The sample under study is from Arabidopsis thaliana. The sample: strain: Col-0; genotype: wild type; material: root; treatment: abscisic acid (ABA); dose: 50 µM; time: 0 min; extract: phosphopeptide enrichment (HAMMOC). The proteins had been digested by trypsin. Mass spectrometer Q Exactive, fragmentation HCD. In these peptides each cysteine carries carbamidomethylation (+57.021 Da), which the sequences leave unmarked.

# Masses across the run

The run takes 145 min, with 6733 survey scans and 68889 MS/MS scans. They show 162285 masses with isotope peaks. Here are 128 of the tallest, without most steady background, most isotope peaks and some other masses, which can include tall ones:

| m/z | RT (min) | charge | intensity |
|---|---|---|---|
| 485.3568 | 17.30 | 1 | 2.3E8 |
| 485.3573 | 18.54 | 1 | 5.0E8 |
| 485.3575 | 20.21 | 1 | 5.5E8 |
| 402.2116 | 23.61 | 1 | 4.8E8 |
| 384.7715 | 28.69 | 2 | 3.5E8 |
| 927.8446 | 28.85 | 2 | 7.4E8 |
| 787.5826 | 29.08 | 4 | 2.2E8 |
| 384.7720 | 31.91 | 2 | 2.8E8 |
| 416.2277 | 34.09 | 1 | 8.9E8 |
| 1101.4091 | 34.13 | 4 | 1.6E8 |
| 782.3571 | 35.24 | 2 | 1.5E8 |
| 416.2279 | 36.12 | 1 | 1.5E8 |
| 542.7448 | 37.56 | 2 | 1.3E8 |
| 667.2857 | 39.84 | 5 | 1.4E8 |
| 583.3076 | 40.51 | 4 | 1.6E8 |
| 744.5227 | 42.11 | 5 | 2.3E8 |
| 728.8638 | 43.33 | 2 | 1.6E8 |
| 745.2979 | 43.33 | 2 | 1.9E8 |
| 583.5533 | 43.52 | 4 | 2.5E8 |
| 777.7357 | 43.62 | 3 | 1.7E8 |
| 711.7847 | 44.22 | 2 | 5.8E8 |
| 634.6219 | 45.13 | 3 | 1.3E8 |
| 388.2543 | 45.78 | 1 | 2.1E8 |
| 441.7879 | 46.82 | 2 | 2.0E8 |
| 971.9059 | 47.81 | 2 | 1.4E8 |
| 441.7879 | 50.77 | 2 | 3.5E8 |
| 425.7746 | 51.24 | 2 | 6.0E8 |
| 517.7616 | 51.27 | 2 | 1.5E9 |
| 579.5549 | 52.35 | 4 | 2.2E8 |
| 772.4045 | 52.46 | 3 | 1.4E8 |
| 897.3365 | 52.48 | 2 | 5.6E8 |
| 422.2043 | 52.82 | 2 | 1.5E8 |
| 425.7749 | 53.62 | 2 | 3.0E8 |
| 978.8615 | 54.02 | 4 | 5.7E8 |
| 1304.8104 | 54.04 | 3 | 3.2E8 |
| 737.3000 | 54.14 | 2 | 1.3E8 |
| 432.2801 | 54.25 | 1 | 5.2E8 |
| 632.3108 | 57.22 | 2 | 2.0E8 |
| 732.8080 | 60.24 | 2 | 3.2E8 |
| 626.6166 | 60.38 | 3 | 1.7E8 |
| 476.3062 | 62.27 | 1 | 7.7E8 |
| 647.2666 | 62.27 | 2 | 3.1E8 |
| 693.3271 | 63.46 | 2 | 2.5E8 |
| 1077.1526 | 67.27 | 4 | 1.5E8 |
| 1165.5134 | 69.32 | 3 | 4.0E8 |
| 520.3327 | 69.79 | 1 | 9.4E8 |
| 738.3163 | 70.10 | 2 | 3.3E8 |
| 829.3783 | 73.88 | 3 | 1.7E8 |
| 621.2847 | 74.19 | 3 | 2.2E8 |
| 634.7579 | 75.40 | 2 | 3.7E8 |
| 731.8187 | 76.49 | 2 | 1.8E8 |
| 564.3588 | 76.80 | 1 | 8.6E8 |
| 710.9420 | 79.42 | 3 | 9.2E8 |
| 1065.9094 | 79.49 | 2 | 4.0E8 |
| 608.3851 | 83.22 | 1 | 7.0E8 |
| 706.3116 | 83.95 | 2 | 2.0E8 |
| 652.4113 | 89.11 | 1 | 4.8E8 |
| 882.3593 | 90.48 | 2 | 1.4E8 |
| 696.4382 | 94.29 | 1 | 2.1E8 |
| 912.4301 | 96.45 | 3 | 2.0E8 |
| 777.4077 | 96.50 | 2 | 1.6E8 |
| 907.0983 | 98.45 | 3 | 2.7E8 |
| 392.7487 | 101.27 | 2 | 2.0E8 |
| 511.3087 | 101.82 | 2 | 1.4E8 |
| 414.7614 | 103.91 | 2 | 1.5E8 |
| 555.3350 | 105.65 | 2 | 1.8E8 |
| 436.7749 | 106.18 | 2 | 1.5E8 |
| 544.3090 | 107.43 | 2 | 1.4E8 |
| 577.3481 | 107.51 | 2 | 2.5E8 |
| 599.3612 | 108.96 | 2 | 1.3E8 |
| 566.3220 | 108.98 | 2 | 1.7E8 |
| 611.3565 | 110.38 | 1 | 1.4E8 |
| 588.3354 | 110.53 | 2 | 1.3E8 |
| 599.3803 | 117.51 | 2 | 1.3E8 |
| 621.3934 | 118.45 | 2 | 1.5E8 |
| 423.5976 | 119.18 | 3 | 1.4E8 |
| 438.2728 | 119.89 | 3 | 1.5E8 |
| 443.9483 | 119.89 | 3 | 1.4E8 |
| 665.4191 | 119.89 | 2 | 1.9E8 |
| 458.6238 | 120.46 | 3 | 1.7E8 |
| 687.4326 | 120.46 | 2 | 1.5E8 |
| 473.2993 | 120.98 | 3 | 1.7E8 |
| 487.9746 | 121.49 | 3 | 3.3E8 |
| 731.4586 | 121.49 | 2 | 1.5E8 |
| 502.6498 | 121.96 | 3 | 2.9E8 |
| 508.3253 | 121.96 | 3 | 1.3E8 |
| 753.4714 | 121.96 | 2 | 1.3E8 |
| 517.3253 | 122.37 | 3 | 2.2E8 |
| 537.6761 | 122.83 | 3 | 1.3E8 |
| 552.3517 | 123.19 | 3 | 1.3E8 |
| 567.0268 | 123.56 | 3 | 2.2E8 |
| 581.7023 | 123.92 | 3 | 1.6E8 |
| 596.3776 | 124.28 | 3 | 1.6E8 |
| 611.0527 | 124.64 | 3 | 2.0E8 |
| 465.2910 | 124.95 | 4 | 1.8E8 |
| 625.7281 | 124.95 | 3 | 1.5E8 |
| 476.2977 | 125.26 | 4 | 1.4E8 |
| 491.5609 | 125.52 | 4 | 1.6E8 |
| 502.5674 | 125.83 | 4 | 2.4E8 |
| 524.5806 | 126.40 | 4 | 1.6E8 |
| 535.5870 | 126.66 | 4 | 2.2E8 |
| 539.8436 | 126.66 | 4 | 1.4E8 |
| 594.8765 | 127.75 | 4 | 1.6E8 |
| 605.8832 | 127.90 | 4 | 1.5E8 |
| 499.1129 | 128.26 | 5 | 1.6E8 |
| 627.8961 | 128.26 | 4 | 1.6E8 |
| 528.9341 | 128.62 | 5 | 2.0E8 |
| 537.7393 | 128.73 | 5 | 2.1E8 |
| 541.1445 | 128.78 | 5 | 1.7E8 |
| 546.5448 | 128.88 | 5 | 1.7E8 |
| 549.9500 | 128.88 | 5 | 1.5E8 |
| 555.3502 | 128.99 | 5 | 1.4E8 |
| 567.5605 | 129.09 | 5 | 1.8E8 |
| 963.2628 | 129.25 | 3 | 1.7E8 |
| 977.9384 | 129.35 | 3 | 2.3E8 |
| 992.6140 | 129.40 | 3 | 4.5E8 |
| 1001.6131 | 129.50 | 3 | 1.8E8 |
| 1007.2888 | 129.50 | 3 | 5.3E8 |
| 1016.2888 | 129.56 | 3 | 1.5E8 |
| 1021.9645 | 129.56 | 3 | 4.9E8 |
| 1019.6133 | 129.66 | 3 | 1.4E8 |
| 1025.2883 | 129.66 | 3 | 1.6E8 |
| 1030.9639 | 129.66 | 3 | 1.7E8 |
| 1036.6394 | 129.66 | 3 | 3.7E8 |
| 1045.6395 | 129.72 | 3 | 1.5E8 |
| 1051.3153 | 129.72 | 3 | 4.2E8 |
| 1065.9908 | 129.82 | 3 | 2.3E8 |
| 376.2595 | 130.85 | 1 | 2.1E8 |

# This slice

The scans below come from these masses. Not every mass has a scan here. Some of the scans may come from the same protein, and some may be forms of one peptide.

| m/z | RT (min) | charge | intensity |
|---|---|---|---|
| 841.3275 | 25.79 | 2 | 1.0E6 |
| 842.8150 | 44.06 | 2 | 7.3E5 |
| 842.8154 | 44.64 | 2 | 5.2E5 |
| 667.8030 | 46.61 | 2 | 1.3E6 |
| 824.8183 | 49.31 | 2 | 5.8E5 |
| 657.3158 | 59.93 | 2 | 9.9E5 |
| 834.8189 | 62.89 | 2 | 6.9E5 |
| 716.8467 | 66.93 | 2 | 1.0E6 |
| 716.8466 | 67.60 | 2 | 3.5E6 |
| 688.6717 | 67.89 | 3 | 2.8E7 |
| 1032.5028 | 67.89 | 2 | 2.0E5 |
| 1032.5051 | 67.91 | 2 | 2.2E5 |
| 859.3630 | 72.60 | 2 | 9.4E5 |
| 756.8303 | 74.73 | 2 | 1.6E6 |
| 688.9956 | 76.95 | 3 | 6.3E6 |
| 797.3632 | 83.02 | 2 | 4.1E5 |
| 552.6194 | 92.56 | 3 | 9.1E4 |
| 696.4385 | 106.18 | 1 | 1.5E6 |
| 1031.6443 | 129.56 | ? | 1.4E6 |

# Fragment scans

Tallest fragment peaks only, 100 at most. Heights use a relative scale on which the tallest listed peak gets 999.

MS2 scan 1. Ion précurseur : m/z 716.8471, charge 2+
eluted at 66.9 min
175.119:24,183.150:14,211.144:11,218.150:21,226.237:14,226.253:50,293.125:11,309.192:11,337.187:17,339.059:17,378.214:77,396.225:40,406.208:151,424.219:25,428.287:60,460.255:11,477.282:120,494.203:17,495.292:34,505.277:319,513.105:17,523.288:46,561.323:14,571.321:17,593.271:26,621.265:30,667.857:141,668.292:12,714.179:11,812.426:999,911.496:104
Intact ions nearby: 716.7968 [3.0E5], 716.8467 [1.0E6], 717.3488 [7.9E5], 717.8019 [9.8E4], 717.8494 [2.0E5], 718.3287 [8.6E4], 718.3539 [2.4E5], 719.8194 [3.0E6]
Labelled peaks: y_1 +R at 175.119; y_5 at 571.321; y_8 +PGS at 812.426; y_9 +V at 911.496; y_11(2+) +PI at 561.323; b_6 at 621.265; b_5-H3PO4 at 424.219; b_6-H3PO4 at 523.288; a_6 at 593.271; prec-H3PO4(2+) at 667.857; internal-PI-CO at 183.150; internal-PI at 211.144
Rank 1: S(ph)SGPIVPGSGPLER
How sure: weak, 55%
Alternatives: SS(ph)GPIVPGSGPLER (very weak, 35%)
The peaks do not settle the modification site.
Source protein: Probable protein phosphatase 2C 23 (PLL4, Q9ZV25)

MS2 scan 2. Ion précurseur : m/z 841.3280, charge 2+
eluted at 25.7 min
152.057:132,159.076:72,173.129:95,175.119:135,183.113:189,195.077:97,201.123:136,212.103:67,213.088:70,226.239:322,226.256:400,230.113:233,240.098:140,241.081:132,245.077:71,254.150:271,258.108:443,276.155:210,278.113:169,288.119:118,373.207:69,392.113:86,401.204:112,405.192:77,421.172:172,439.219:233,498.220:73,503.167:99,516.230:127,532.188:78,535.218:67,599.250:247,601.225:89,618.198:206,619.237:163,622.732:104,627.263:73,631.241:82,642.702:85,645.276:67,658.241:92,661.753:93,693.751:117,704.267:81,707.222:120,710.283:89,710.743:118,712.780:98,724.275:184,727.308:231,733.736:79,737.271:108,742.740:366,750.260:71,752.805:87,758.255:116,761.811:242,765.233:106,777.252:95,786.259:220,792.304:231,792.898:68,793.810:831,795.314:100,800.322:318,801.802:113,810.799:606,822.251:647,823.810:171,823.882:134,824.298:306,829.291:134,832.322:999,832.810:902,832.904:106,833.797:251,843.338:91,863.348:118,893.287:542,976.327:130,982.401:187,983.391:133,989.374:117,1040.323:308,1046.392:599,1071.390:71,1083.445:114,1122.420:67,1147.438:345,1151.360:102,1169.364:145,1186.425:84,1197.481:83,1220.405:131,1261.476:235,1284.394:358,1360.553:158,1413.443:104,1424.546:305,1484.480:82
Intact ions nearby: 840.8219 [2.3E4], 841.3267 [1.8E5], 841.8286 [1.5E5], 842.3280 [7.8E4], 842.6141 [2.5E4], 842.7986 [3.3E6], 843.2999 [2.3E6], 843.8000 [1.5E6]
Labelled peaks: y_2 +EK at 276.155; y_3 +Y at 439.219; y_4 +C at 599.250; y_5 +Q at 727.308; y_7 +M(ox)D at 989.374; y_8 +G at 1046.392; y_9 +T at 1147.438; y_10 +N at 1261.476; y_10(2+) at 631.241; y_11 +Y at 1424.546; y_11(2+) at 712.780; b_2 +QE at 258.108; b_3 +Y at 421.172; b_4 +N at 535.218; y_5-NH3 at 710.283; y_9-CH4SO at 1083.445; y_10-CH4SO at 1197.481; y_10-NH3(2+) at 622.732; y_11-CH4SO at 1360.553; y_11-NH3(2+) at 704.267; b_2-H2O at 240.098; b_2-NH3 at 241.081; b_5-NH3 at 619.237; a_2 at 230.113; prec-H2O(2+) at 832.322; prec-NH3(2+) at 832.810
Rank 1: QEYNTGM(ox)DQCYEK
How sure: very strong, 99%
Source protein: GDSL esterase/lipase 22 (GLL22, Q1H583)

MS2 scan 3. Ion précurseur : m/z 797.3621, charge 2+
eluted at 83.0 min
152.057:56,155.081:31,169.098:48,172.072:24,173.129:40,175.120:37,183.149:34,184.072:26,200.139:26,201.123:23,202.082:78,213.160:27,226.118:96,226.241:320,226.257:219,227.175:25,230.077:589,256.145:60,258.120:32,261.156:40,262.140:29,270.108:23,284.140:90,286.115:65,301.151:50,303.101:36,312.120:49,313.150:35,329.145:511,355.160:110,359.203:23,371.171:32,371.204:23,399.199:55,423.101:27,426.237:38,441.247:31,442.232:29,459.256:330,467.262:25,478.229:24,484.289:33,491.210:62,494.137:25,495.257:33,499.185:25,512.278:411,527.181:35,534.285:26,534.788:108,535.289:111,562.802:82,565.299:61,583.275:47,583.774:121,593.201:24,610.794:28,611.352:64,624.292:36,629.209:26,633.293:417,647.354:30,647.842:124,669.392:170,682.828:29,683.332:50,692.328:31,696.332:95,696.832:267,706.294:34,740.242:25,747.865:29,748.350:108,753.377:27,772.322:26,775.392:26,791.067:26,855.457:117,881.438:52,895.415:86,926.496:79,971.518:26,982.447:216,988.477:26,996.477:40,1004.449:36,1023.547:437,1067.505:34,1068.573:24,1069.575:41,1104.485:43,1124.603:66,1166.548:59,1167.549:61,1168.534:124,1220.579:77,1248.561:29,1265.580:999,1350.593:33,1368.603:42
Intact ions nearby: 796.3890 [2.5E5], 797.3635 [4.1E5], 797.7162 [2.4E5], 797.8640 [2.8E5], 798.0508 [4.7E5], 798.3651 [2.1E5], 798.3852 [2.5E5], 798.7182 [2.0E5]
Labelled peaks: y_2 +DK at 262.140; y_4 +ND at 491.210; y_7 +TGV at 748.350; y_8 +F at 895.415; y_9 +S at 982.447; y_10 +W at 1168.534; y_11 +P at 1265.580; y_11(2+) at 633.293; y_12(2+) +V at 682.828; b_2 +ND at 230.077; b_3 +V at 329.145; b_9 at 1004.449; y_11-NH3 at 1248.561; y_11-H2O(2+) at 624.292; b_3-NH3 at 312.120; a_2 at 202.082; a_3 at 301.151; internal-PWS at 371.171
Rank 1: NDVPWSFTGVNDDK
How sure: very strong, 99%
Source protein: Small ribosomal subunit protein uS9m (RPS9M, Q8L6Z4)

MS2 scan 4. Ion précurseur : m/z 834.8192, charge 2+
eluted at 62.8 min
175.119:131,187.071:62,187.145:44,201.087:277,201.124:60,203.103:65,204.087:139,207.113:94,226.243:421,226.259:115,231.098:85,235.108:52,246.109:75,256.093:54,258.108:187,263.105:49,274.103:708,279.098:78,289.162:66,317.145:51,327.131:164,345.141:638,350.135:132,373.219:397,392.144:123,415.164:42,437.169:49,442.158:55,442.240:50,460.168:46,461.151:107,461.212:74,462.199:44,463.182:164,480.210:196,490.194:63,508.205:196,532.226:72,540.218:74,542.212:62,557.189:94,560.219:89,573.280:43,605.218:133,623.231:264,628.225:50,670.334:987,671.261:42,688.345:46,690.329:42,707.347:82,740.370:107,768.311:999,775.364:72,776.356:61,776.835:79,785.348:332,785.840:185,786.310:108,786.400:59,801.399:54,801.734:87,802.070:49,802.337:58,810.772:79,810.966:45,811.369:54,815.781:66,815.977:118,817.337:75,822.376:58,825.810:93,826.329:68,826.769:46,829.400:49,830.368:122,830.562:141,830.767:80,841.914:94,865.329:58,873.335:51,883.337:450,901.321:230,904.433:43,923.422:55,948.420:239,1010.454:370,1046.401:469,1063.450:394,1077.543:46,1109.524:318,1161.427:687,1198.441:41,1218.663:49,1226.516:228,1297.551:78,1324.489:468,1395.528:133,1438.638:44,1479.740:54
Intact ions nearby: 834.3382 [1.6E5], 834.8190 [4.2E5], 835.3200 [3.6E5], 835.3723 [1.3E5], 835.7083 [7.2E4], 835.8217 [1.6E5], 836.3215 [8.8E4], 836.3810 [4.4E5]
Labelled peaks: y_1 +R at 175.119; y_3 +PT at 373.219; y_4 +S(ph) at 540.218; y_5 +M at 671.261; y_6 +P at 768.311; y_7 +D at 883.337; y_8 +Y at 1046.401; y_9 +D at 1161.427; y_10 +Y at 1324.489; y_11 +A at 1395.528; b_3 +SGE at 274.103; b_4 +A at 345.141; b_5 +Y at 508.205; b_6 +D at 623.231; b_8 +YD at 901.321; y_4-H3PO4 at 442.240; y_5-H3PO4 at 573.280; y_6-H3PO4 at 670.334; y_7-H2O at 865.329; y_8-H3PO4 at 948.420; y_9-H3PO4 at 1063.450; y_9-H3PO4(2+) at 532.226; y_10-H3PO4 at 1226.516; y_11-H3PO4 at 1297.551; b_3-H2O at 256.093; b_4-H2O at 327.131; b_5-H2O at 490.194; b_6-H2O at 605.218; b_11-H3PO4 at 1198.441; a_3 at 246.109; a_4 at 317.145; a_5 at 480.210; prec-H2O(2+) at 825.810; internal-GE at 187.071; internal-EA at 201.087; internal-AY-CO at 207.113; internal-AY at 235.108; internal-GEA at 258.108; internal-YD at 279.098; internal-AYD at 350.135; internal-YDY at 442.158; internal-YDYD at 557.189
Rank 1: SGEAYDYDPMS(ph)PTR
How sure: very strong, 99%
Source protein: Zinc finger protein CONSTANS-LIKE 10 (COL10, Q9LUA9)

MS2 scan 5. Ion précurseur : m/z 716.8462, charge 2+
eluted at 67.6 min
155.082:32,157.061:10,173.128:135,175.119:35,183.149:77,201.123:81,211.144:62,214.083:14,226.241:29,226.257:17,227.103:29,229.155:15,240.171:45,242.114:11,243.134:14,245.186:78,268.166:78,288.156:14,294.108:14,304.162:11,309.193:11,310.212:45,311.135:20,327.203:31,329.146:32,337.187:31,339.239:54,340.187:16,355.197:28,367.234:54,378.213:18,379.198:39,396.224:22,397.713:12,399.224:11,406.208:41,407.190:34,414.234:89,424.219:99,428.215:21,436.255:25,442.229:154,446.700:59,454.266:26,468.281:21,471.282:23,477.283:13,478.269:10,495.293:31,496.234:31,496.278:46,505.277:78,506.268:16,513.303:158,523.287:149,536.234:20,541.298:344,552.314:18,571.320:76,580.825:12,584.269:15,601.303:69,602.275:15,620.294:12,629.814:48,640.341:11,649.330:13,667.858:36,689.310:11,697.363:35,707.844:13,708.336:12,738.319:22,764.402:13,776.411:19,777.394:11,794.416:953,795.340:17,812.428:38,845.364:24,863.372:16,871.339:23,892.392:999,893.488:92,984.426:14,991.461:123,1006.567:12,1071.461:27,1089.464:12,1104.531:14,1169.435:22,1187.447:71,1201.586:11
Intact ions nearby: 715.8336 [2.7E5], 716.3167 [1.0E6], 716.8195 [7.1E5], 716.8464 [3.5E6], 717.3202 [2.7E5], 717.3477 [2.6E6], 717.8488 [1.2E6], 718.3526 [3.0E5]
Labelled peaks: y_1 +R at 175.119; y_2 +E at 304.162; y_5 +GPL at 571.320; y_6 +S(ph) at 738.319; y_7 +G at 795.340; y_8 +P at 892.392; y_8(2+) at 446.700; y_9 +V at 991.461; y_9(2+) at 496.234; y_11(2+) +PI at 601.303; y_12(2+) +G at 629.814; b_4 at 329.146; b_5 +I at 442.229; b_6 +V at 541.298; y_6-H3PO4 at 640.341; y_7-H3PO4 at 697.363; y_8-H3PO4 at 794.416; y_8-H3PO4(2+) at 397.713; y_9-H3PO4 at 893.488; y_10-H3PO4 at 1006.567; y_11-H3PO4(2+) at 552.314; y_12-H3PO4(2+) at 580.825; b_2-H2O at 157.061; b_3-H2O at 214.083; b_4-H2O at 311.135; b_5-H2O at 424.219; b_6-H2O at 523.287; a_5 at 414.234; a_6 at 513.303; prec-H3PO4(2+) at 667.858; prec-H2O(2+) at 707.844; prec-NH3(2+) at 708.336; internal-GP at 155.082; internal-PI-CO at 183.149; internal-PI at 211.144; internal-SGP at 242.114; internal-LE at 243.134; internal-GPI at 268.166; internal-PIV at 310.212; internal-PLE at 340.187; internal-SGPI at 355.197; internal-GPIV at 367.234
Rank 1: SSGPIVPGS(ph)GPLER
How sure: very strong, 99%
Source protein: Probable protein phosphatase 2C 23 (PLL4, Q9ZV25)

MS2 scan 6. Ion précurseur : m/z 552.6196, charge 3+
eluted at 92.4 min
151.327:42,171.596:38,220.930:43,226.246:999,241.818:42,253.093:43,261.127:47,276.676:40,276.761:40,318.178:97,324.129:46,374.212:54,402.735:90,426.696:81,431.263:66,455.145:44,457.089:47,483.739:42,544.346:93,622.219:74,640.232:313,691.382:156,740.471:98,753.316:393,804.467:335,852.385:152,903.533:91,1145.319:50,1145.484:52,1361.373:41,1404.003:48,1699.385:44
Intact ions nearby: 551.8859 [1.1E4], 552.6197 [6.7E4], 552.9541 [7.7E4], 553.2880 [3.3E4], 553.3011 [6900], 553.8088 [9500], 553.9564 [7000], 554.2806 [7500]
Labelled peaks: y_3 +GNK at 318.178; y_4 +I at 431.263; y_5 +L at 544.346; y_6 +M(ox) at 691.382; y_7 +I at 804.467; y_7(2+) at 402.735; y_8 +V at 903.533; b_2 +DH at 253.093; b_3 +A at 324.129; b_6 +DSN at 640.232; b_7 +I at 753.316; b_8 +V at 852.385; b_8(2+) at 426.696; y_7-CH4SO at 740.471; b_6-H2O at 622.219; internal-IM(ox) at 261.127; internal-IM(ox)L at 374.212
Rank 1: DHADSNIVIM(ox)LIGNK
How sure: very strong, 99%
Source protein: Ras-related protein RABA2a (RABA2A, O04486)

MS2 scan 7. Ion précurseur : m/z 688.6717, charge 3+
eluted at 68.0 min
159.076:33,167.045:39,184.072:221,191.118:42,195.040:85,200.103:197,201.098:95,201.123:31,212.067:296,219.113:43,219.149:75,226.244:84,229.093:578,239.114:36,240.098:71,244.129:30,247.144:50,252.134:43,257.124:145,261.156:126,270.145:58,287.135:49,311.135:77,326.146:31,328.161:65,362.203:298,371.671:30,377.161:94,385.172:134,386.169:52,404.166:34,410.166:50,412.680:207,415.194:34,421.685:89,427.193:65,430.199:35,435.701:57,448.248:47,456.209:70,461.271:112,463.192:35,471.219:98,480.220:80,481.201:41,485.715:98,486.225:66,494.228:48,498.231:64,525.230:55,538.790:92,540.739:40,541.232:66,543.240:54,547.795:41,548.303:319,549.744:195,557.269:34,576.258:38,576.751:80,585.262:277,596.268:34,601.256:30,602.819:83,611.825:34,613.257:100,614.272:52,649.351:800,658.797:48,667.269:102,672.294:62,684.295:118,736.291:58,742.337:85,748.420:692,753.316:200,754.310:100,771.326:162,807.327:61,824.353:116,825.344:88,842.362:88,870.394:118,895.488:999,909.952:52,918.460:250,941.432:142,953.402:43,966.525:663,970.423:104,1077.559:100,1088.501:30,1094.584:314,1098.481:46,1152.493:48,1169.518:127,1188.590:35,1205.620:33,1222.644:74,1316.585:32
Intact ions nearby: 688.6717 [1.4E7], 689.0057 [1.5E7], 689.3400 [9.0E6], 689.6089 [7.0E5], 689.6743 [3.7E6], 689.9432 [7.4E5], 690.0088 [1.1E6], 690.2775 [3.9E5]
Labelled peaks: y_2 +NK at 261.156; y_3 +T at 362.203; y_4 +V at 461.271; y_5 +S at 548.303; y_6 +T at 649.351; y_7 +V at 748.420; y_8 +F at 895.488; y_8(2+) at 448.248; y_9 +A at 966.525; y_10 +Q at 1094.584; y_10(2+) at 547.795; y_11 +Q at 1222.644; y_11(2+) at 611.825; y_18(2+) at 918.460; b_2 +NN at 229.093; b_3 +P at 326.146; b_4 +T at 427.193; b_5 +A at 498.231; b_6 +D at 613.257; b_7 +A at 684.295; b_8 +S at 771.326; b_9 +A at 842.362; b_10 +Q at 970.423; b_11 +Q at 1098.481; b_12 +A at 1169.518; b_13 +F at 1316.585; y_2-NH3 at 244.129; y_10-NH3 at 1077.559; y_10-H2O(2+) at 538.790; y_11-NH3 at 1205.620; y_11-H2O(2+) at 602.819; y_18-NH3(2+) at 909.952; b_2-NH3 at 212.067; b_4-NH3 at 410.166; b_5-H2O at 480.220; b_5-NH3 at 481.201; b_7-NH3 at 667.269; b_8-H2O at 753.316; b_9-H2O at 824.353; b_9-NH3 at 825.344; b_10-NH3 at 953.402; b_12-NH3 at 1152.493; a_2 at 201.098; a_6 at 585.262; internal-AS at 159.076; internal-AF-CO at 191.118; internal-AQ at 200.103; internal-VT at 201.123; internal-AF at 219.113; internal-FV-CO at 219.149; internal-FV at 247.144; internal-PTA-H2O at 252.134; internal-QQ at 257.124; internal-PTA at 270.145; internal-SAQ at 287.135; internal-AQQ at 328.161; internal-PTAD at 385.172; internal-SAQQ at 415.194; internal-PTADA at 456.209; internal-PTADAS at 543.240
Rank 1: NNPTADASAQQAFVTSVTNK
How sure: very strong, 99%
Source protein: GDSL esterase/lipase 22 (GLL22, Q1H583)

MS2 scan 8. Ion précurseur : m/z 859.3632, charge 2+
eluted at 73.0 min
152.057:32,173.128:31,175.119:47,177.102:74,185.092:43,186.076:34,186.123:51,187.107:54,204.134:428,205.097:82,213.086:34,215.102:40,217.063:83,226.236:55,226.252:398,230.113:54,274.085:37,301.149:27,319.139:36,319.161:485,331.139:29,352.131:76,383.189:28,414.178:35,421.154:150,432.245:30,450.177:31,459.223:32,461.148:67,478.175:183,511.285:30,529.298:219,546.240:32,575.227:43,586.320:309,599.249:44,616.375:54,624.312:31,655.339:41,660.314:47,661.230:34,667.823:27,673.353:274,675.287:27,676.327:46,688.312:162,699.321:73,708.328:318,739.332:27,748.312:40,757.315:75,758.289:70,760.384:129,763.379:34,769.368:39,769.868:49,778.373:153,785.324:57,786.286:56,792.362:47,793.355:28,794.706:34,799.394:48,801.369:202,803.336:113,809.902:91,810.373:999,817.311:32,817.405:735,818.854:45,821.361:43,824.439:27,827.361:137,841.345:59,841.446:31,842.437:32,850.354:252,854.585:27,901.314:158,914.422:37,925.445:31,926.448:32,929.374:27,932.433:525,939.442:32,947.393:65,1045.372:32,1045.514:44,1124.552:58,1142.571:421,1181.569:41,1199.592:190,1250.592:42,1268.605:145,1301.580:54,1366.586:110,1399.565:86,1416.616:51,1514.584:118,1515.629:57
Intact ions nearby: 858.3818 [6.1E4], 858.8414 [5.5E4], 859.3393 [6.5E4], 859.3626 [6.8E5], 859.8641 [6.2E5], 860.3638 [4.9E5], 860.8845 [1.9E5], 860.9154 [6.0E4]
Labelled peaks: y_2 +GK at 204.134; y_3 +D at 319.161; y_4 +I at 432.245; y_5 +P at 529.298; y_6 +G at 586.320; y_7 +S at 673.353; y_8 +S at 760.384; y_9 +G at 817.405; y_10 +D at 932.433; y_11 +L at 1045.514; y_12 +P at 1142.571; y_13 +G at 1199.592; y_14 +S(ph) at 1366.586; y_15(2+) +M(ox) at 757.315; b_2 +GF at 205.097; b_3 +M(ox) at 352.131; b_7 at 786.286; b_8 +D at 901.314; b_10 +GS at 1045.372; b_14 at 1399.565; b_15 +D at 1514.584; y_2-H2O at 186.123; y_2-NH3 at 187.107; y_3-H2O at 301.149; y_5-H2O at 511.285; y_7-H2O at 655.339; y_9-H2O at 799.394; y_10-H2O at 914.422; y_12-H2O at 1124.552; y_13-H2O at 1181.569; y_14-H3PO4 at 1268.605; y_14-NH3(2+) at 675.287; y_15-H3PO4(2+) at 708.328; y_15-H2O(2+) at 748.312; b_4-H3PO4 at 421.154; b_5-H3PO4 at 478.175; b_6-H3PO4 at 575.227; b_7-H3PO4 at 688.312; b_8-H3PO4 at 803.336; b_10-H3PO4 at 947.393; b_14-H3PO4 at 1301.580; b_15-H3PO4 at 1416.616; a_2 at 177.102; a_7 at 758.289; prec-H3PO4(2+) at 810.373; prec-CH4SO(2+) at 827.361; prec-H2O(2+) at 850.354; internal-GPLD at 383.189
Rank 1: GFM(ox)S(ph)GPLDGSSGPIDGK
How sure: very strong, 99%
Source protein: Probable protein phosphatase 2C 23 (PLL4, Q9ZV25)

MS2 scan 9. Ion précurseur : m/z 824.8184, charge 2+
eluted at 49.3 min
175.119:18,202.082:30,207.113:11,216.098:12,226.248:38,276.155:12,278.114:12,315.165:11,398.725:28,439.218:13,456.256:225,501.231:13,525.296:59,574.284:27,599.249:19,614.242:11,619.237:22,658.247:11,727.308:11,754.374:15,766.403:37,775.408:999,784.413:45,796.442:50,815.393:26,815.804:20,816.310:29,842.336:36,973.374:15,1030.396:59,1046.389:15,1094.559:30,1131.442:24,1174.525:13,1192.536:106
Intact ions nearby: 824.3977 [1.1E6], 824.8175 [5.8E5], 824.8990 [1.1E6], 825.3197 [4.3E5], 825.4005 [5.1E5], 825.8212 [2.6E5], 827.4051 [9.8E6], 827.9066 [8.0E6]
Against scan 2, this peptide measures about 33.02 Da lighter. Recurring here: that scan's y_2, y_3, y_4 and y_5.
Labelled peaks: y_2 +EK at 276.155; y_3 +Y at 439.218; y_4 +C at 599.249; y_5 +Q at 727.308; y_6 +D at 842.336; y_7 +M at 973.374; y_8 +G at 1030.396; y_9 +T at 1131.442; b_5 at 619.237; y_10-H2O(2+) at 614.242; b_6-H2O at 658.247; prec-H2O(2+) at 815.804; prec-H2O(2+)+i at 816.310
Rank 1: (pyro)-QEYNTGMDQCYEK
How sure: strong, 90%
Source protein: GDSL esterase/lipase 22 (GLL22, Q1H583)

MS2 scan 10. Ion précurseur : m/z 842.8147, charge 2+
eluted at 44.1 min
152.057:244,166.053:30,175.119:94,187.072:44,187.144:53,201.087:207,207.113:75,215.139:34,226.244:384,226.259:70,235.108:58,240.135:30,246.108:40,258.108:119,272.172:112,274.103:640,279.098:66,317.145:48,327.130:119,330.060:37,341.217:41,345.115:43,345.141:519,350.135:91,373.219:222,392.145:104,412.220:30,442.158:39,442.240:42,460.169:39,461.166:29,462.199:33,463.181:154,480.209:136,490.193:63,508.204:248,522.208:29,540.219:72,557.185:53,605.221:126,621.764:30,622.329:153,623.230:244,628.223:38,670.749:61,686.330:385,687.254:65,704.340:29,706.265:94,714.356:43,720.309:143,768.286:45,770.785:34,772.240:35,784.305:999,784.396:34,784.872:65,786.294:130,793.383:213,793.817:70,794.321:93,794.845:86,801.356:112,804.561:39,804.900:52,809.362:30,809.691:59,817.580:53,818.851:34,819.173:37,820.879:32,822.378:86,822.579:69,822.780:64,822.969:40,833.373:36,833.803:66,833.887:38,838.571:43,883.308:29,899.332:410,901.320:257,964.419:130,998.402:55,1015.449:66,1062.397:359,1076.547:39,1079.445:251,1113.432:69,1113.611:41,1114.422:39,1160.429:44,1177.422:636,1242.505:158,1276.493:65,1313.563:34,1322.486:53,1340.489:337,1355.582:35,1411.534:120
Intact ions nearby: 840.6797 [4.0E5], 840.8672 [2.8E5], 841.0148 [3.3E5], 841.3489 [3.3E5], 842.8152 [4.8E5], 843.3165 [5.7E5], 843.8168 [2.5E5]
Compared with scan 4, this peptide measures about 15.99 Da heavier. Recurring here: scan 4's b_3, b_4, b_5, b_6, b_8, y_1, y_3 and y_4. Moved by the same mass: that scan's y_5 to 687.254, y_6 to 784.305, y_7 to 899.332, y_8 to 1062.397, y_9 to 1177.422.
Labelled peaks: y_1 +R at 175.119; y_3 +PT at 373.219; y_4 +S(ph) at 540.219; y_5 +M(ox) at 687.254; y_6 +P at 784.305; y_7 +D at 899.332; y_8 +Y at 1062.397; y_9 +D at 1177.422; y_10 +Y at 1340.489; y_10(2+) at 670.749; y_11 +A at 1411.534; y_11(2+) at 706.265; y_12(2+) +E at 770.785; b_3 +SGE at 274.103; b_4 +A at 345.141; b_5 +Y at 508.204; b_6 +D at 623.230; b_7 +Y at 786.294; b_8 +D at 901.320; y_4-H3PO4 at 442.240; y_4-H2O at 522.208; y_6-H3PO4 at 686.330; y_6-CH4SO at 720.309; y_7-H3PO4 at 801.356; y_8-H3PO4 at 964.419; y_8-CH4SO at 998.402; y_9-H3PO4 at 1079.445; y_9-CH4SO at 1113.432; y_10-H3PO4 at 1242.505; y_10-CH4SO at 1276.493; y_10-H2O at 1322.486; y_10-H3PO4(2+) at 621.764; b_4-H2O at 327.130; b_5-H2O at 490.193; b_6-H2O at 605.221; b_7-H2O at 768.286; b_8-H2O at 883.308; a_3 at 246.108; a_4 at 317.145; a_5 at 480.209; prec-H2O(2+) at 833.803; internal-GE at 187.072; internal-EA at 201.087; internal-AY-CO at 207.113; internal-AY at 235.108; internal-GEA at 258.108; internal-YD at 279.098; internal-AYD at 350.135; internal-YDY at 442.158; internal-YDYD at 557.185
Rank 1: SGEAYDYDPM(ox)S(ph)PTR
How sure: very strong, 98%
Source protein: Zinc finger protein CONSTANS-LIKE 10 (COL10, Q9LUA9)

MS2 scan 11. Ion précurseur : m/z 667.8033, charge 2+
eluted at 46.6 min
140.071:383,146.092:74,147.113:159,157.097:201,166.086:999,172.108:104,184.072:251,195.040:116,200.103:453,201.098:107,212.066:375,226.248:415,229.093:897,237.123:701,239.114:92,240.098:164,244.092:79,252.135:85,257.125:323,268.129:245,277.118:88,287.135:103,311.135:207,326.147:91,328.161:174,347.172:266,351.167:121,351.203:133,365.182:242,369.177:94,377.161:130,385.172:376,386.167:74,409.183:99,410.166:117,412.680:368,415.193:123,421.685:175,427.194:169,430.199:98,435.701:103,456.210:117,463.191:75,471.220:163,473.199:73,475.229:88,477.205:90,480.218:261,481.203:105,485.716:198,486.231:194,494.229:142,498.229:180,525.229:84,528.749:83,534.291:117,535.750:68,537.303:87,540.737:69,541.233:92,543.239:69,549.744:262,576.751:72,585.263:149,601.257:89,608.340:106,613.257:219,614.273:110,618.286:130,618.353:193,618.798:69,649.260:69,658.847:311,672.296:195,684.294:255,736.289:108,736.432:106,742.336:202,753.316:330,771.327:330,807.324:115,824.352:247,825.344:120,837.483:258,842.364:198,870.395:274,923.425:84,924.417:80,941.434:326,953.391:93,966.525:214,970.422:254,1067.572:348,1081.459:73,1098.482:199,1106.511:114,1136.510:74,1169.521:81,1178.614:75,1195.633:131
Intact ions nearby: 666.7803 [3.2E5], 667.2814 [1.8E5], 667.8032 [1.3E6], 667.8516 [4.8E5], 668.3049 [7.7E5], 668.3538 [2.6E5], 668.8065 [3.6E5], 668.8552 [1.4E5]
Against scan 7, the neutral mass is about 729.40 Da lighter. The peaks in common include scan 7's b_5, b_6, b_7, b_8, b_9, b_10, b_11 and b_12. Moved by the same mass: scan 7's y_8 to 166.086 (y_1 here), y_9 to 237.123 (y_2 here), y_10 to 365.182 (y_3 here).
Labelled peaks: y_1 +F at 166.086; y_2 +A at 237.123; y_3 +Q at 365.182; y_11 at 1106.511; b_2 +NN at 229.093; b_3 +P at 326.147; b_4 +T at 427.194; b_5 +A at 498.229; b_6 +D at 613.257; b_7 +A at 684.294; b_8 +S at 771.327; b_9 +A at 842.364; b_10 +Q at 970.422; b_11 +Q at 1098.482; b_12 +A at 1169.521; y_3-H2O at 347.172; y_4-H2O at 475.229; b_2-NH3 at 212.066; b_4-H2O at 409.183; b_4-NH3 at 410.166; b_5-H2O at 480.218; b_5-NH3 at 481.203; b_8-H2O at 753.316; b_9-H2O at 824.352; b_9-NH3 at 825.344; b_10-NH3 at 953.391; b_11-NH3 at 1081.459; a_2 at 201.098; a_6 at 585.263; internal-SAQ at 287.135; internal-AQQ at 328.161; internal-PTAD at 385.172; internal-SAQQ at 415.193; internal-PTADA at 456.210; internal-PTADAS at 543.239
Rank 1: NNPTADASAQQAF
How sure: very strong, 99%
Source protein: GDSL esterase/lipase 22 (GLL22, Q1H583)

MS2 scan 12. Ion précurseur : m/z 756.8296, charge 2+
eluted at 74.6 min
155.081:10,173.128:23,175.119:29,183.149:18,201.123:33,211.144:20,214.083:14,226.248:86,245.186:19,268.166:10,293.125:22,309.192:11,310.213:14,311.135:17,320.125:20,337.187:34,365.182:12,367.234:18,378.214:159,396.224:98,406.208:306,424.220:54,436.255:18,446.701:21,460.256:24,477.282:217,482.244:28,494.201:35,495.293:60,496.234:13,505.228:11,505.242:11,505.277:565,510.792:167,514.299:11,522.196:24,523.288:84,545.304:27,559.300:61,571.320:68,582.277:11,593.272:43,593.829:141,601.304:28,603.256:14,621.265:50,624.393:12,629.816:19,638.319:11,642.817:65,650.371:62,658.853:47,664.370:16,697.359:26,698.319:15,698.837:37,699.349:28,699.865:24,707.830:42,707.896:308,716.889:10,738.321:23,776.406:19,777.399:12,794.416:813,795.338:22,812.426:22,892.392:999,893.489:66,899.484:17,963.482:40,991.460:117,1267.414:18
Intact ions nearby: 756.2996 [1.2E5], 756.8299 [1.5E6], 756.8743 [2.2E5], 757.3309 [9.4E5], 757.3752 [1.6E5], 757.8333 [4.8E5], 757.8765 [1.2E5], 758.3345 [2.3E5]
Compared with scan 5, the neutral mass is about 79.97 Da heavier. Recurring here: scan 5's y_6, y_7, y_8, y_8(2+), y_9, y_9(2+), y_11(2+) and y_12(2+). Moved by the same mass: scan 5's b_5 to 522.196, b_6 to 621.265.
Labelled peaks: y_1 +R at 175.119; y_4 +PLE at 514.299; y_5 +G at 571.320; y_6 +S(ph) at 738.321; y_7 +G at 795.338; y_8 +P at 892.392; y_8(2+) at 446.701; y_9 +V at 991.460; y_9(2+) at 496.234; y_11(2+) +PI at 601.304; y_12(2+) +G at 629.816; b_5 at 522.196; b_6 +V at 621.265; y_7-H3PO4 at 697.359; y_8-H3PO4 at 794.416; y_9-H3PO4 at 893.489; b_3-H3PO4 at 214.083; b_4-H3PO4 at 311.135; b_5-H3PO4 at 424.220; b_6-H3PO4 at 523.288; b_6-H2O at 603.256; a_5 at 494.201; a_6 at 593.272; internal-GP at 155.081; internal-PI-CO at 183.149; internal-PI at 211.144; internal-GPI at 268.166; internal-PIV at 310.213; internal-GPIV at 367.234
Rank 1: S(ph)SGPIVPGS(ph)GPLER
How sure: weak, 55%
Alternatives: SS(ph)GPIVPGS(ph)GPLER (weak, 40%)
The peaks do not settle the modification site.
Source protein: Probable protein phosphatase 2C 23 (PLL4, Q9ZV25)

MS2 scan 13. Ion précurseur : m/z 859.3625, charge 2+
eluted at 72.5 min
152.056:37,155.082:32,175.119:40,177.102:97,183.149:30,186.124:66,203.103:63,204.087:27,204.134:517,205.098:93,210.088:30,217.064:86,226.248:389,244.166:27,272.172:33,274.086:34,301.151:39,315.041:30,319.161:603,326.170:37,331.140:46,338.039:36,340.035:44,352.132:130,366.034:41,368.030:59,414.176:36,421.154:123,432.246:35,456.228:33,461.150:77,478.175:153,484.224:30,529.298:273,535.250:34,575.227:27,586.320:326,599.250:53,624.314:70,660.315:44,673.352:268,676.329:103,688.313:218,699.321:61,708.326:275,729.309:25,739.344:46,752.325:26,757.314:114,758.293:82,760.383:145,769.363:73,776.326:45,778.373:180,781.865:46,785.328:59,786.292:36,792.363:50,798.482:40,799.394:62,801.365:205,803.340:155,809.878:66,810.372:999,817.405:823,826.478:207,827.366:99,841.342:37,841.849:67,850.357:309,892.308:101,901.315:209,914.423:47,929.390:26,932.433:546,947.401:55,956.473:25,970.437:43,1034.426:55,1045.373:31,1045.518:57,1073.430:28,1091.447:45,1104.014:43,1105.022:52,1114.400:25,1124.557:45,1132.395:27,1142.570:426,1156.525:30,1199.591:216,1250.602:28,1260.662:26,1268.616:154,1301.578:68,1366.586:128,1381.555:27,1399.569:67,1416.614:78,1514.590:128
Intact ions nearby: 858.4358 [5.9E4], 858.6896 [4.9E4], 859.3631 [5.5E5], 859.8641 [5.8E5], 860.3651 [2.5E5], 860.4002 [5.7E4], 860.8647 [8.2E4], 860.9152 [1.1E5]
The same precursor as scan 8. Recurring here: scan 8's y_8, y_9, y_10, y_11, y_12, y_13, y_14 and y_15(2+).
Labelled peaks: y_2 +GK at 204.134; y_3 +D at 319.161; y_4 +I at 432.246; y_5 +P at 529.298; y_6 +G at 586.320; y_7 +S at 673.352; y_8 +S at 760.383; y_9 +G at 817.405; y_10 +D at 932.433; y_11 +L at 1045.518; y_12 +P at 1142.570; y_13 +G at 1199.591; y_14 +S(ph) at 1366.586; y_15(2+) +M(ox) at 757.314; b_2 +GF at 205.098; b_3 +M(ox) at 352.132; b_7 at 786.292; b_8 +D at 901.315; b_10 +GS at 1045.373; b_11 +S at 1132.395; b_14 +GPI at 1399.569; b_15 +D at 1514.590; y_2-H2O at 186.124; y_3-H2O at 301.151; y_9-H2O at 799.394; y_10-H2O at 914.423; y_12-H2O at 1124.557; y_14-H3PO4 at 1268.616; y_15-H3PO4(2+) at 708.326; y_16-H3PO4(2+) at 781.865; b_4-H3PO4 at 421.154; b_5-H3PO4 at 478.175; b_6-H3PO4 at 575.227; b_7-H3PO4 at 688.313; b_8-H3PO4 at 803.340; b_10-H3PO4 at 947.401; b_11-H3PO4 at 1034.426; b_11-H2O at 1114.400; b_12-H3PO4 at 1091.447; b_14-H3PO4 at 1301.578; b_14-H2O at 1381.555; b_15-H3PO4 at 1416.614; a_2 at 177.102; a_7 at 758.293; prec-H3PO4(2+) at 810.372; prec-CH4SO(2+) at 827.366; prec-H2O(2+) at 850.357; internal-GP at 155.082; internal-M(ox)S(ph) at 315.041; internal-PLD at 326.170
Rank 1: GFM(ox)S(ph)GPLDGSSGPIDGK
How sure: very strong, 99%
Source protein: Probable protein phosphatase 2C 23 (PLL4, Q9ZV25)

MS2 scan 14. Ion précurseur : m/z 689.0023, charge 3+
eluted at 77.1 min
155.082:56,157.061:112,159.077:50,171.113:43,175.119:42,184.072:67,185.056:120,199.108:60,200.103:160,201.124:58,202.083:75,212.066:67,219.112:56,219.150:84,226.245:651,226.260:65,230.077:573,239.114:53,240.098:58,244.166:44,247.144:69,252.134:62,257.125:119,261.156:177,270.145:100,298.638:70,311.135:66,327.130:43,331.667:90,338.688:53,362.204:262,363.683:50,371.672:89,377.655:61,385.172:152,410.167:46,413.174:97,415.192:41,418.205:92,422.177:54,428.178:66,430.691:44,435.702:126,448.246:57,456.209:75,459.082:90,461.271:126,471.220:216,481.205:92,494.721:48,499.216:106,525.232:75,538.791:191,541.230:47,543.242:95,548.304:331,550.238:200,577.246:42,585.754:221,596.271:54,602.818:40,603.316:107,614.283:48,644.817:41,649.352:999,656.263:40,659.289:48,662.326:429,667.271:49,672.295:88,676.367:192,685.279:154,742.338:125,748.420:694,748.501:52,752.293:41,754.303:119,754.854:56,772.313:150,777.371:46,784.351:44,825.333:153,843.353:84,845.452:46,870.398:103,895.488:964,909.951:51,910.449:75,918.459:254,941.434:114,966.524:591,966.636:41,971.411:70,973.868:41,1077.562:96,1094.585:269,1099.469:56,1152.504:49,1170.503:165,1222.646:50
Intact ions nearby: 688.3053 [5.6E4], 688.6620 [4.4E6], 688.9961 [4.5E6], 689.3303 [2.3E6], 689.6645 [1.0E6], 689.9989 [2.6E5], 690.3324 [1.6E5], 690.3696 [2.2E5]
Compared with scan 7, this peptide measures about 0.99 Da heavier. Shared peaks include scan 7's y_6, y_7, y_8, y_8(2+), y_9, y_10, y_11 and y_18(2+). Shifted by that mass: that scan's b_2 to 230.077, b_3 to 327.130, b_4 to 428.178, b_5 to 499.216, b_7 to 685.279.
Labelled peaks: y_2 +NK at 261.156; y_3 +T at 362.204; y_4 +V at 461.271; y_5 +S at 548.304; y_6 +T at 649.352; y_7 +V at 748.420; y_8 +F at 895.488; y_8(2+) at 448.246; y_9 +A at 966.524; y_10 +Q at 1094.585; y_11 +Q at 1222.646; y_18(2+) at 918.459; b_2 +N(deam)N at 230.077; b_3 +P at 327.130; b_4 +T at 428.178; b_5 +A at 499.216; b_7 +DA at 685.279; b_8 +S at 772.313; b_9 +A at 843.353; b_10 +Q at 971.411; b_11 +Q at 1099.469; b_12 +A at 1170.503; y_10-NH3 at 1077.562; y_10-H2O(2+) at 538.791; y_11-H2O(2+) at 602.818; y_11-NH3(2+) at 603.316; y_18-NH3(2+) at 909.951; b_2-H2O at 212.066; b_4-H2O at 410.167; b_5-H2O at 481.205; b_7-H2O at 667.271; b_8-H2O at 754.303; b_9-H2O at 825.333; a_2 at 202.083; a_5 at 471.220; internal-AS at 159.077; internal-PT-CO at 171.113; internal-PT at 199.108; internal-AQ at 200.103; internal-VT at 201.124; internal-AF at 219.112; internal-FV-CO at 219.150; internal-FV at 247.144; internal-PTA-H2O at 252.134; internal-QQ at 257.125; internal-PTA at 270.145; internal-PTAD at 385.172; internal-SAQQ at 415.192; internal-PTADA at 456.209; internal-PTADAS at 543.242; y_18-NH3(2+)+i at 910.449
Rank 1: N(deam)NPTADASAQQAFVTSVTNK
How sure: strong, 90%
Alternatives: NN(deam)PTADASAQQAFVTSVTNK (very weak, 10%)
The peaks do not settle the modification site.
Source protein: GDSL esterase/lipase 22 (GLL22, Q1H583)

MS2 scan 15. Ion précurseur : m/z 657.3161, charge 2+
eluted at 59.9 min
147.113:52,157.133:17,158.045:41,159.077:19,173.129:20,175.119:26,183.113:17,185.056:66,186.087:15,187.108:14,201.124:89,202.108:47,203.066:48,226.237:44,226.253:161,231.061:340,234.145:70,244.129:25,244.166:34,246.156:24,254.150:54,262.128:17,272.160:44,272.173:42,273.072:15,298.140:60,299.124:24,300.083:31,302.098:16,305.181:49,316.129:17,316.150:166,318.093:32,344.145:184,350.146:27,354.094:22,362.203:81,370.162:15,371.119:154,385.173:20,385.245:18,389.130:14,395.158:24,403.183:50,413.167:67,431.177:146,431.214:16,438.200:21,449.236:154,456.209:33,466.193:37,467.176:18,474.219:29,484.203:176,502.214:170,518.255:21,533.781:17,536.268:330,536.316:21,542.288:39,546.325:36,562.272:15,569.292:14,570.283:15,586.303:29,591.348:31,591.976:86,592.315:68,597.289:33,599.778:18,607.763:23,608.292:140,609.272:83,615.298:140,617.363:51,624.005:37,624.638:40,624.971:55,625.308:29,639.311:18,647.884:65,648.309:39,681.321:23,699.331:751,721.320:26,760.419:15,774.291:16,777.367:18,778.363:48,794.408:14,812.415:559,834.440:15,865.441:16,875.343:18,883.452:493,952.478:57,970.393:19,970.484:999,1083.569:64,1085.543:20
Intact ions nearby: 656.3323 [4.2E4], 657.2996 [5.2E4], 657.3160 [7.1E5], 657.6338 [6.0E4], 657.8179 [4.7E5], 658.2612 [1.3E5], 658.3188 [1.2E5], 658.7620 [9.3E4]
Labelled peaks: y_1 +K at 147.113; y_2 +S at 234.145; y_3 +A at 305.181; y_4 +G at 362.203; y_5 +S at 449.236; y_6 +S at 536.268; y_7 +Y at 699.331; y_8 +L at 812.415; y_9 +A at 883.452; y_10 +S at 970.484; y_11 +I at 1083.569; y_11(2+) at 542.288; b_2 +N(deam)D at 231.061; b_3 +I at 344.145; b_4 +S at 431.177; b_5 +A at 502.214; b_6 +L at 615.298; b_7 +Y at 778.363; y_6-H2O at 518.255; y_7-H2O at 681.321; y_8-H2O at 794.408; y_9-H2O at 865.441; y_10-H2O at 952.478; b_4-H2O at 413.167; b_5-H2O at 484.203; b_6-H2O at 597.289; a_2 at 203.066; a_3 at 316.150; a_4 at 403.183; a_5 at 474.219; prec-H2O(2+) at 648.309; internal-SA at 159.077; internal-IS-CO at 173.129; internal-IS-H2O at 183.113; internal-IS at 201.124; internal-ISA-H2O at 254.150; internal-ISA at 272.160; internal-ISAL at 385.245; internal-YSSG at 395.158
Rank 1: N(deam)DISALYSSGASK
How sure: very strong, 99%
Source protein: GDSL esterase/lipase 22 (GLL22, Q1H583)

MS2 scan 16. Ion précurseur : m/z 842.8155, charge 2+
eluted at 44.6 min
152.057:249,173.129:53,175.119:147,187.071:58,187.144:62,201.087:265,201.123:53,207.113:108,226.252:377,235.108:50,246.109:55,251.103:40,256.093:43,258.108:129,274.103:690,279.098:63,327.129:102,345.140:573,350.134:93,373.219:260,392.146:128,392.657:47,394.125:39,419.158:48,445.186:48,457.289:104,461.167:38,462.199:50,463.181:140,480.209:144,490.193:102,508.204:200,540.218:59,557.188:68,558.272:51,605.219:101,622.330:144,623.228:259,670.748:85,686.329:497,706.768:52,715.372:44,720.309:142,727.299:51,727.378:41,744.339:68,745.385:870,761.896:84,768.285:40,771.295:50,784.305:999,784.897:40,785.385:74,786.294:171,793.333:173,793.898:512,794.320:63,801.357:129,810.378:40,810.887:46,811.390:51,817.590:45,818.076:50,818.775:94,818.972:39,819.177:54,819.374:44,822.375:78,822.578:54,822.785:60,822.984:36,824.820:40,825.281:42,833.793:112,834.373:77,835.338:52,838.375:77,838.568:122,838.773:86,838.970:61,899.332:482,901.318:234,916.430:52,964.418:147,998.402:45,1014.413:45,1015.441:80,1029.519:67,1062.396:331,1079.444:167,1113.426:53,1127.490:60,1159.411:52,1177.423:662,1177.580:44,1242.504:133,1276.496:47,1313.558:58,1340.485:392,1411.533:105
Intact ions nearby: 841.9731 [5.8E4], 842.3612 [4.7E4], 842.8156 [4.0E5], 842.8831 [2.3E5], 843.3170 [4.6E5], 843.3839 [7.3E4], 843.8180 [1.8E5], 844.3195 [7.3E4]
Same precursor as scan 10 and at about the same time. The peaks in common include that scan's y_4, y_6, y_7, y_8, y_9, y_10, y_10(2+) and y_11.
Labelled peaks: y_1 +R at 175.119; y_3 +PT at 373.219; y_4 +S(ph) at 540.218; y_6 +PM(ox) at 784.305; y_7 +D at 899.332; y_8 +Y at 1062.396; y_9 +D at 1177.423; y_10 +Y at 1340.485; y_10(2+) at 670.748; y_11 +A at 1411.533; b_3 +SGE at 274.103; b_4 +A at 345.140; b_5 +Y at 508.204; b_6 +D at 623.228; b_7 +Y at 786.294; b_8 +D at 901.318; y_6-H3PO4 at 686.329; y_6-CH4SO at 720.309; y_7-H3PO4 at 801.357; y_7-CH4SO at 835.338; y_8-H3PO4 at 964.418; y_8-CH4SO at 998.402; y_9-H3PO4 at 1079.444; y_9-CH4SO at 1113.426; y_9-H2O at 1159.411; y_10-H3PO4 at 1242.504; y_11-H3PO4 at 1313.558; b_3-H2O at 256.093; b_4-H2O at 327.129; b_5-H2O at 490.193; b_6-H2O at 605.219; b_7-H2O at 768.285; a_3 at 246.109; a_5 at 480.209; internal-GE at 187.071; internal-EA at 201.087; internal-AY-CO at 207.113; internal-AY at 235.108; internal-YD-CO at 251.103; internal-GEA at 258.108; internal-YD at 279.098; internal-AYD at 350.134; internal-DYD at 394.125; internal-YDYD at 557.188
Rank 1: SGEAYDYDPM(ox)S(ph)PTR
How sure: very strong, 99%
Source protein: Zinc finger protein CONSTANS-LIKE 10 (COL10, Q9LUA9)

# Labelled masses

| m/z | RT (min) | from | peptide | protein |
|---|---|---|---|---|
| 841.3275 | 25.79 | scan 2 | QEYNTGM(ox)DQCYEK | GLL22 |
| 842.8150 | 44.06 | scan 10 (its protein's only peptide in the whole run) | SGEAYDYDPM(ox)S(ph)PTR | COL10 (rests on one peptide) |
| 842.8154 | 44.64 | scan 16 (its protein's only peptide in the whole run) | SGEAYDYDPM(ox)S(ph)PTR | COL10 (rests on one peptide) |
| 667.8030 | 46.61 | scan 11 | NNPTADASAQQAF | GLL22 |
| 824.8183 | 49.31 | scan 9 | (pyro)-QEYNTGMDQCYEK | GLL22 |
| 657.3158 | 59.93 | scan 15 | N(deam)DISALYSSGASK | GLL22 |
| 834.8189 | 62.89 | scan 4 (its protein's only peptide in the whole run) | SGEAYDYDPMS(ph)PTR | COL10 (rests on one peptide) |
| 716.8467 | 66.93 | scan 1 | S(ph)SGPIVPGSGPLER (site uncertain) | PLL4 |
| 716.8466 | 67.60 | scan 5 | SSGPIVPGS(ph)GPLER | PLL4 |
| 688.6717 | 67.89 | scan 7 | NNPTADASAQQAFVTSVTNK | GLL22 |
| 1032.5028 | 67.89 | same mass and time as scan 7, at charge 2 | NNPTADASAQQAFVTSVTNK | GLL22 |
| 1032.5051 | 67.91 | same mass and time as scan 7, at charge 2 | NNPTADASAQQAFVTSVTNK | GLL22 |
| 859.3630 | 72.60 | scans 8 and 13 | GFM(ox)S(ph)GPLDGSSGPIDGK | PLL4 |
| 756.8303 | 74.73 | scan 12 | S(ph)SGPIVPGS(ph)GPLER (site uncertain) | PLL4 |
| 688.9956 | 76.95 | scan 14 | N(deam)NPTADASAQQAFVTSVTNK (site uncertain) | GLL22 |
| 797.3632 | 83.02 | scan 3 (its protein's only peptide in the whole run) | NDVPWSFTGVNDDK | RPS9M (rests on one peptide) |
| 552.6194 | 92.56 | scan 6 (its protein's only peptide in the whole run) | DHADSNIVIM(ox)LIGNK | RABA2A (rests on one peptide) |
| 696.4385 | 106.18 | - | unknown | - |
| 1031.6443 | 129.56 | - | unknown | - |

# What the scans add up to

- Scans 1, 5, 8, 12 and 13: 2 peptides of Probable protein phosphatase 2C 23 (PLL4, Q9ZV25). These scans cover residues 114-127 and 137-153 of its 654 residues.
- Scans 2, 7, 9, 11, 14 and 15: 4 peptides of GDSL esterase/lipase 22 (GLL22, Q1H583). These scans cover residues 169-188, 191-203 and 220-232 of its 391 residues.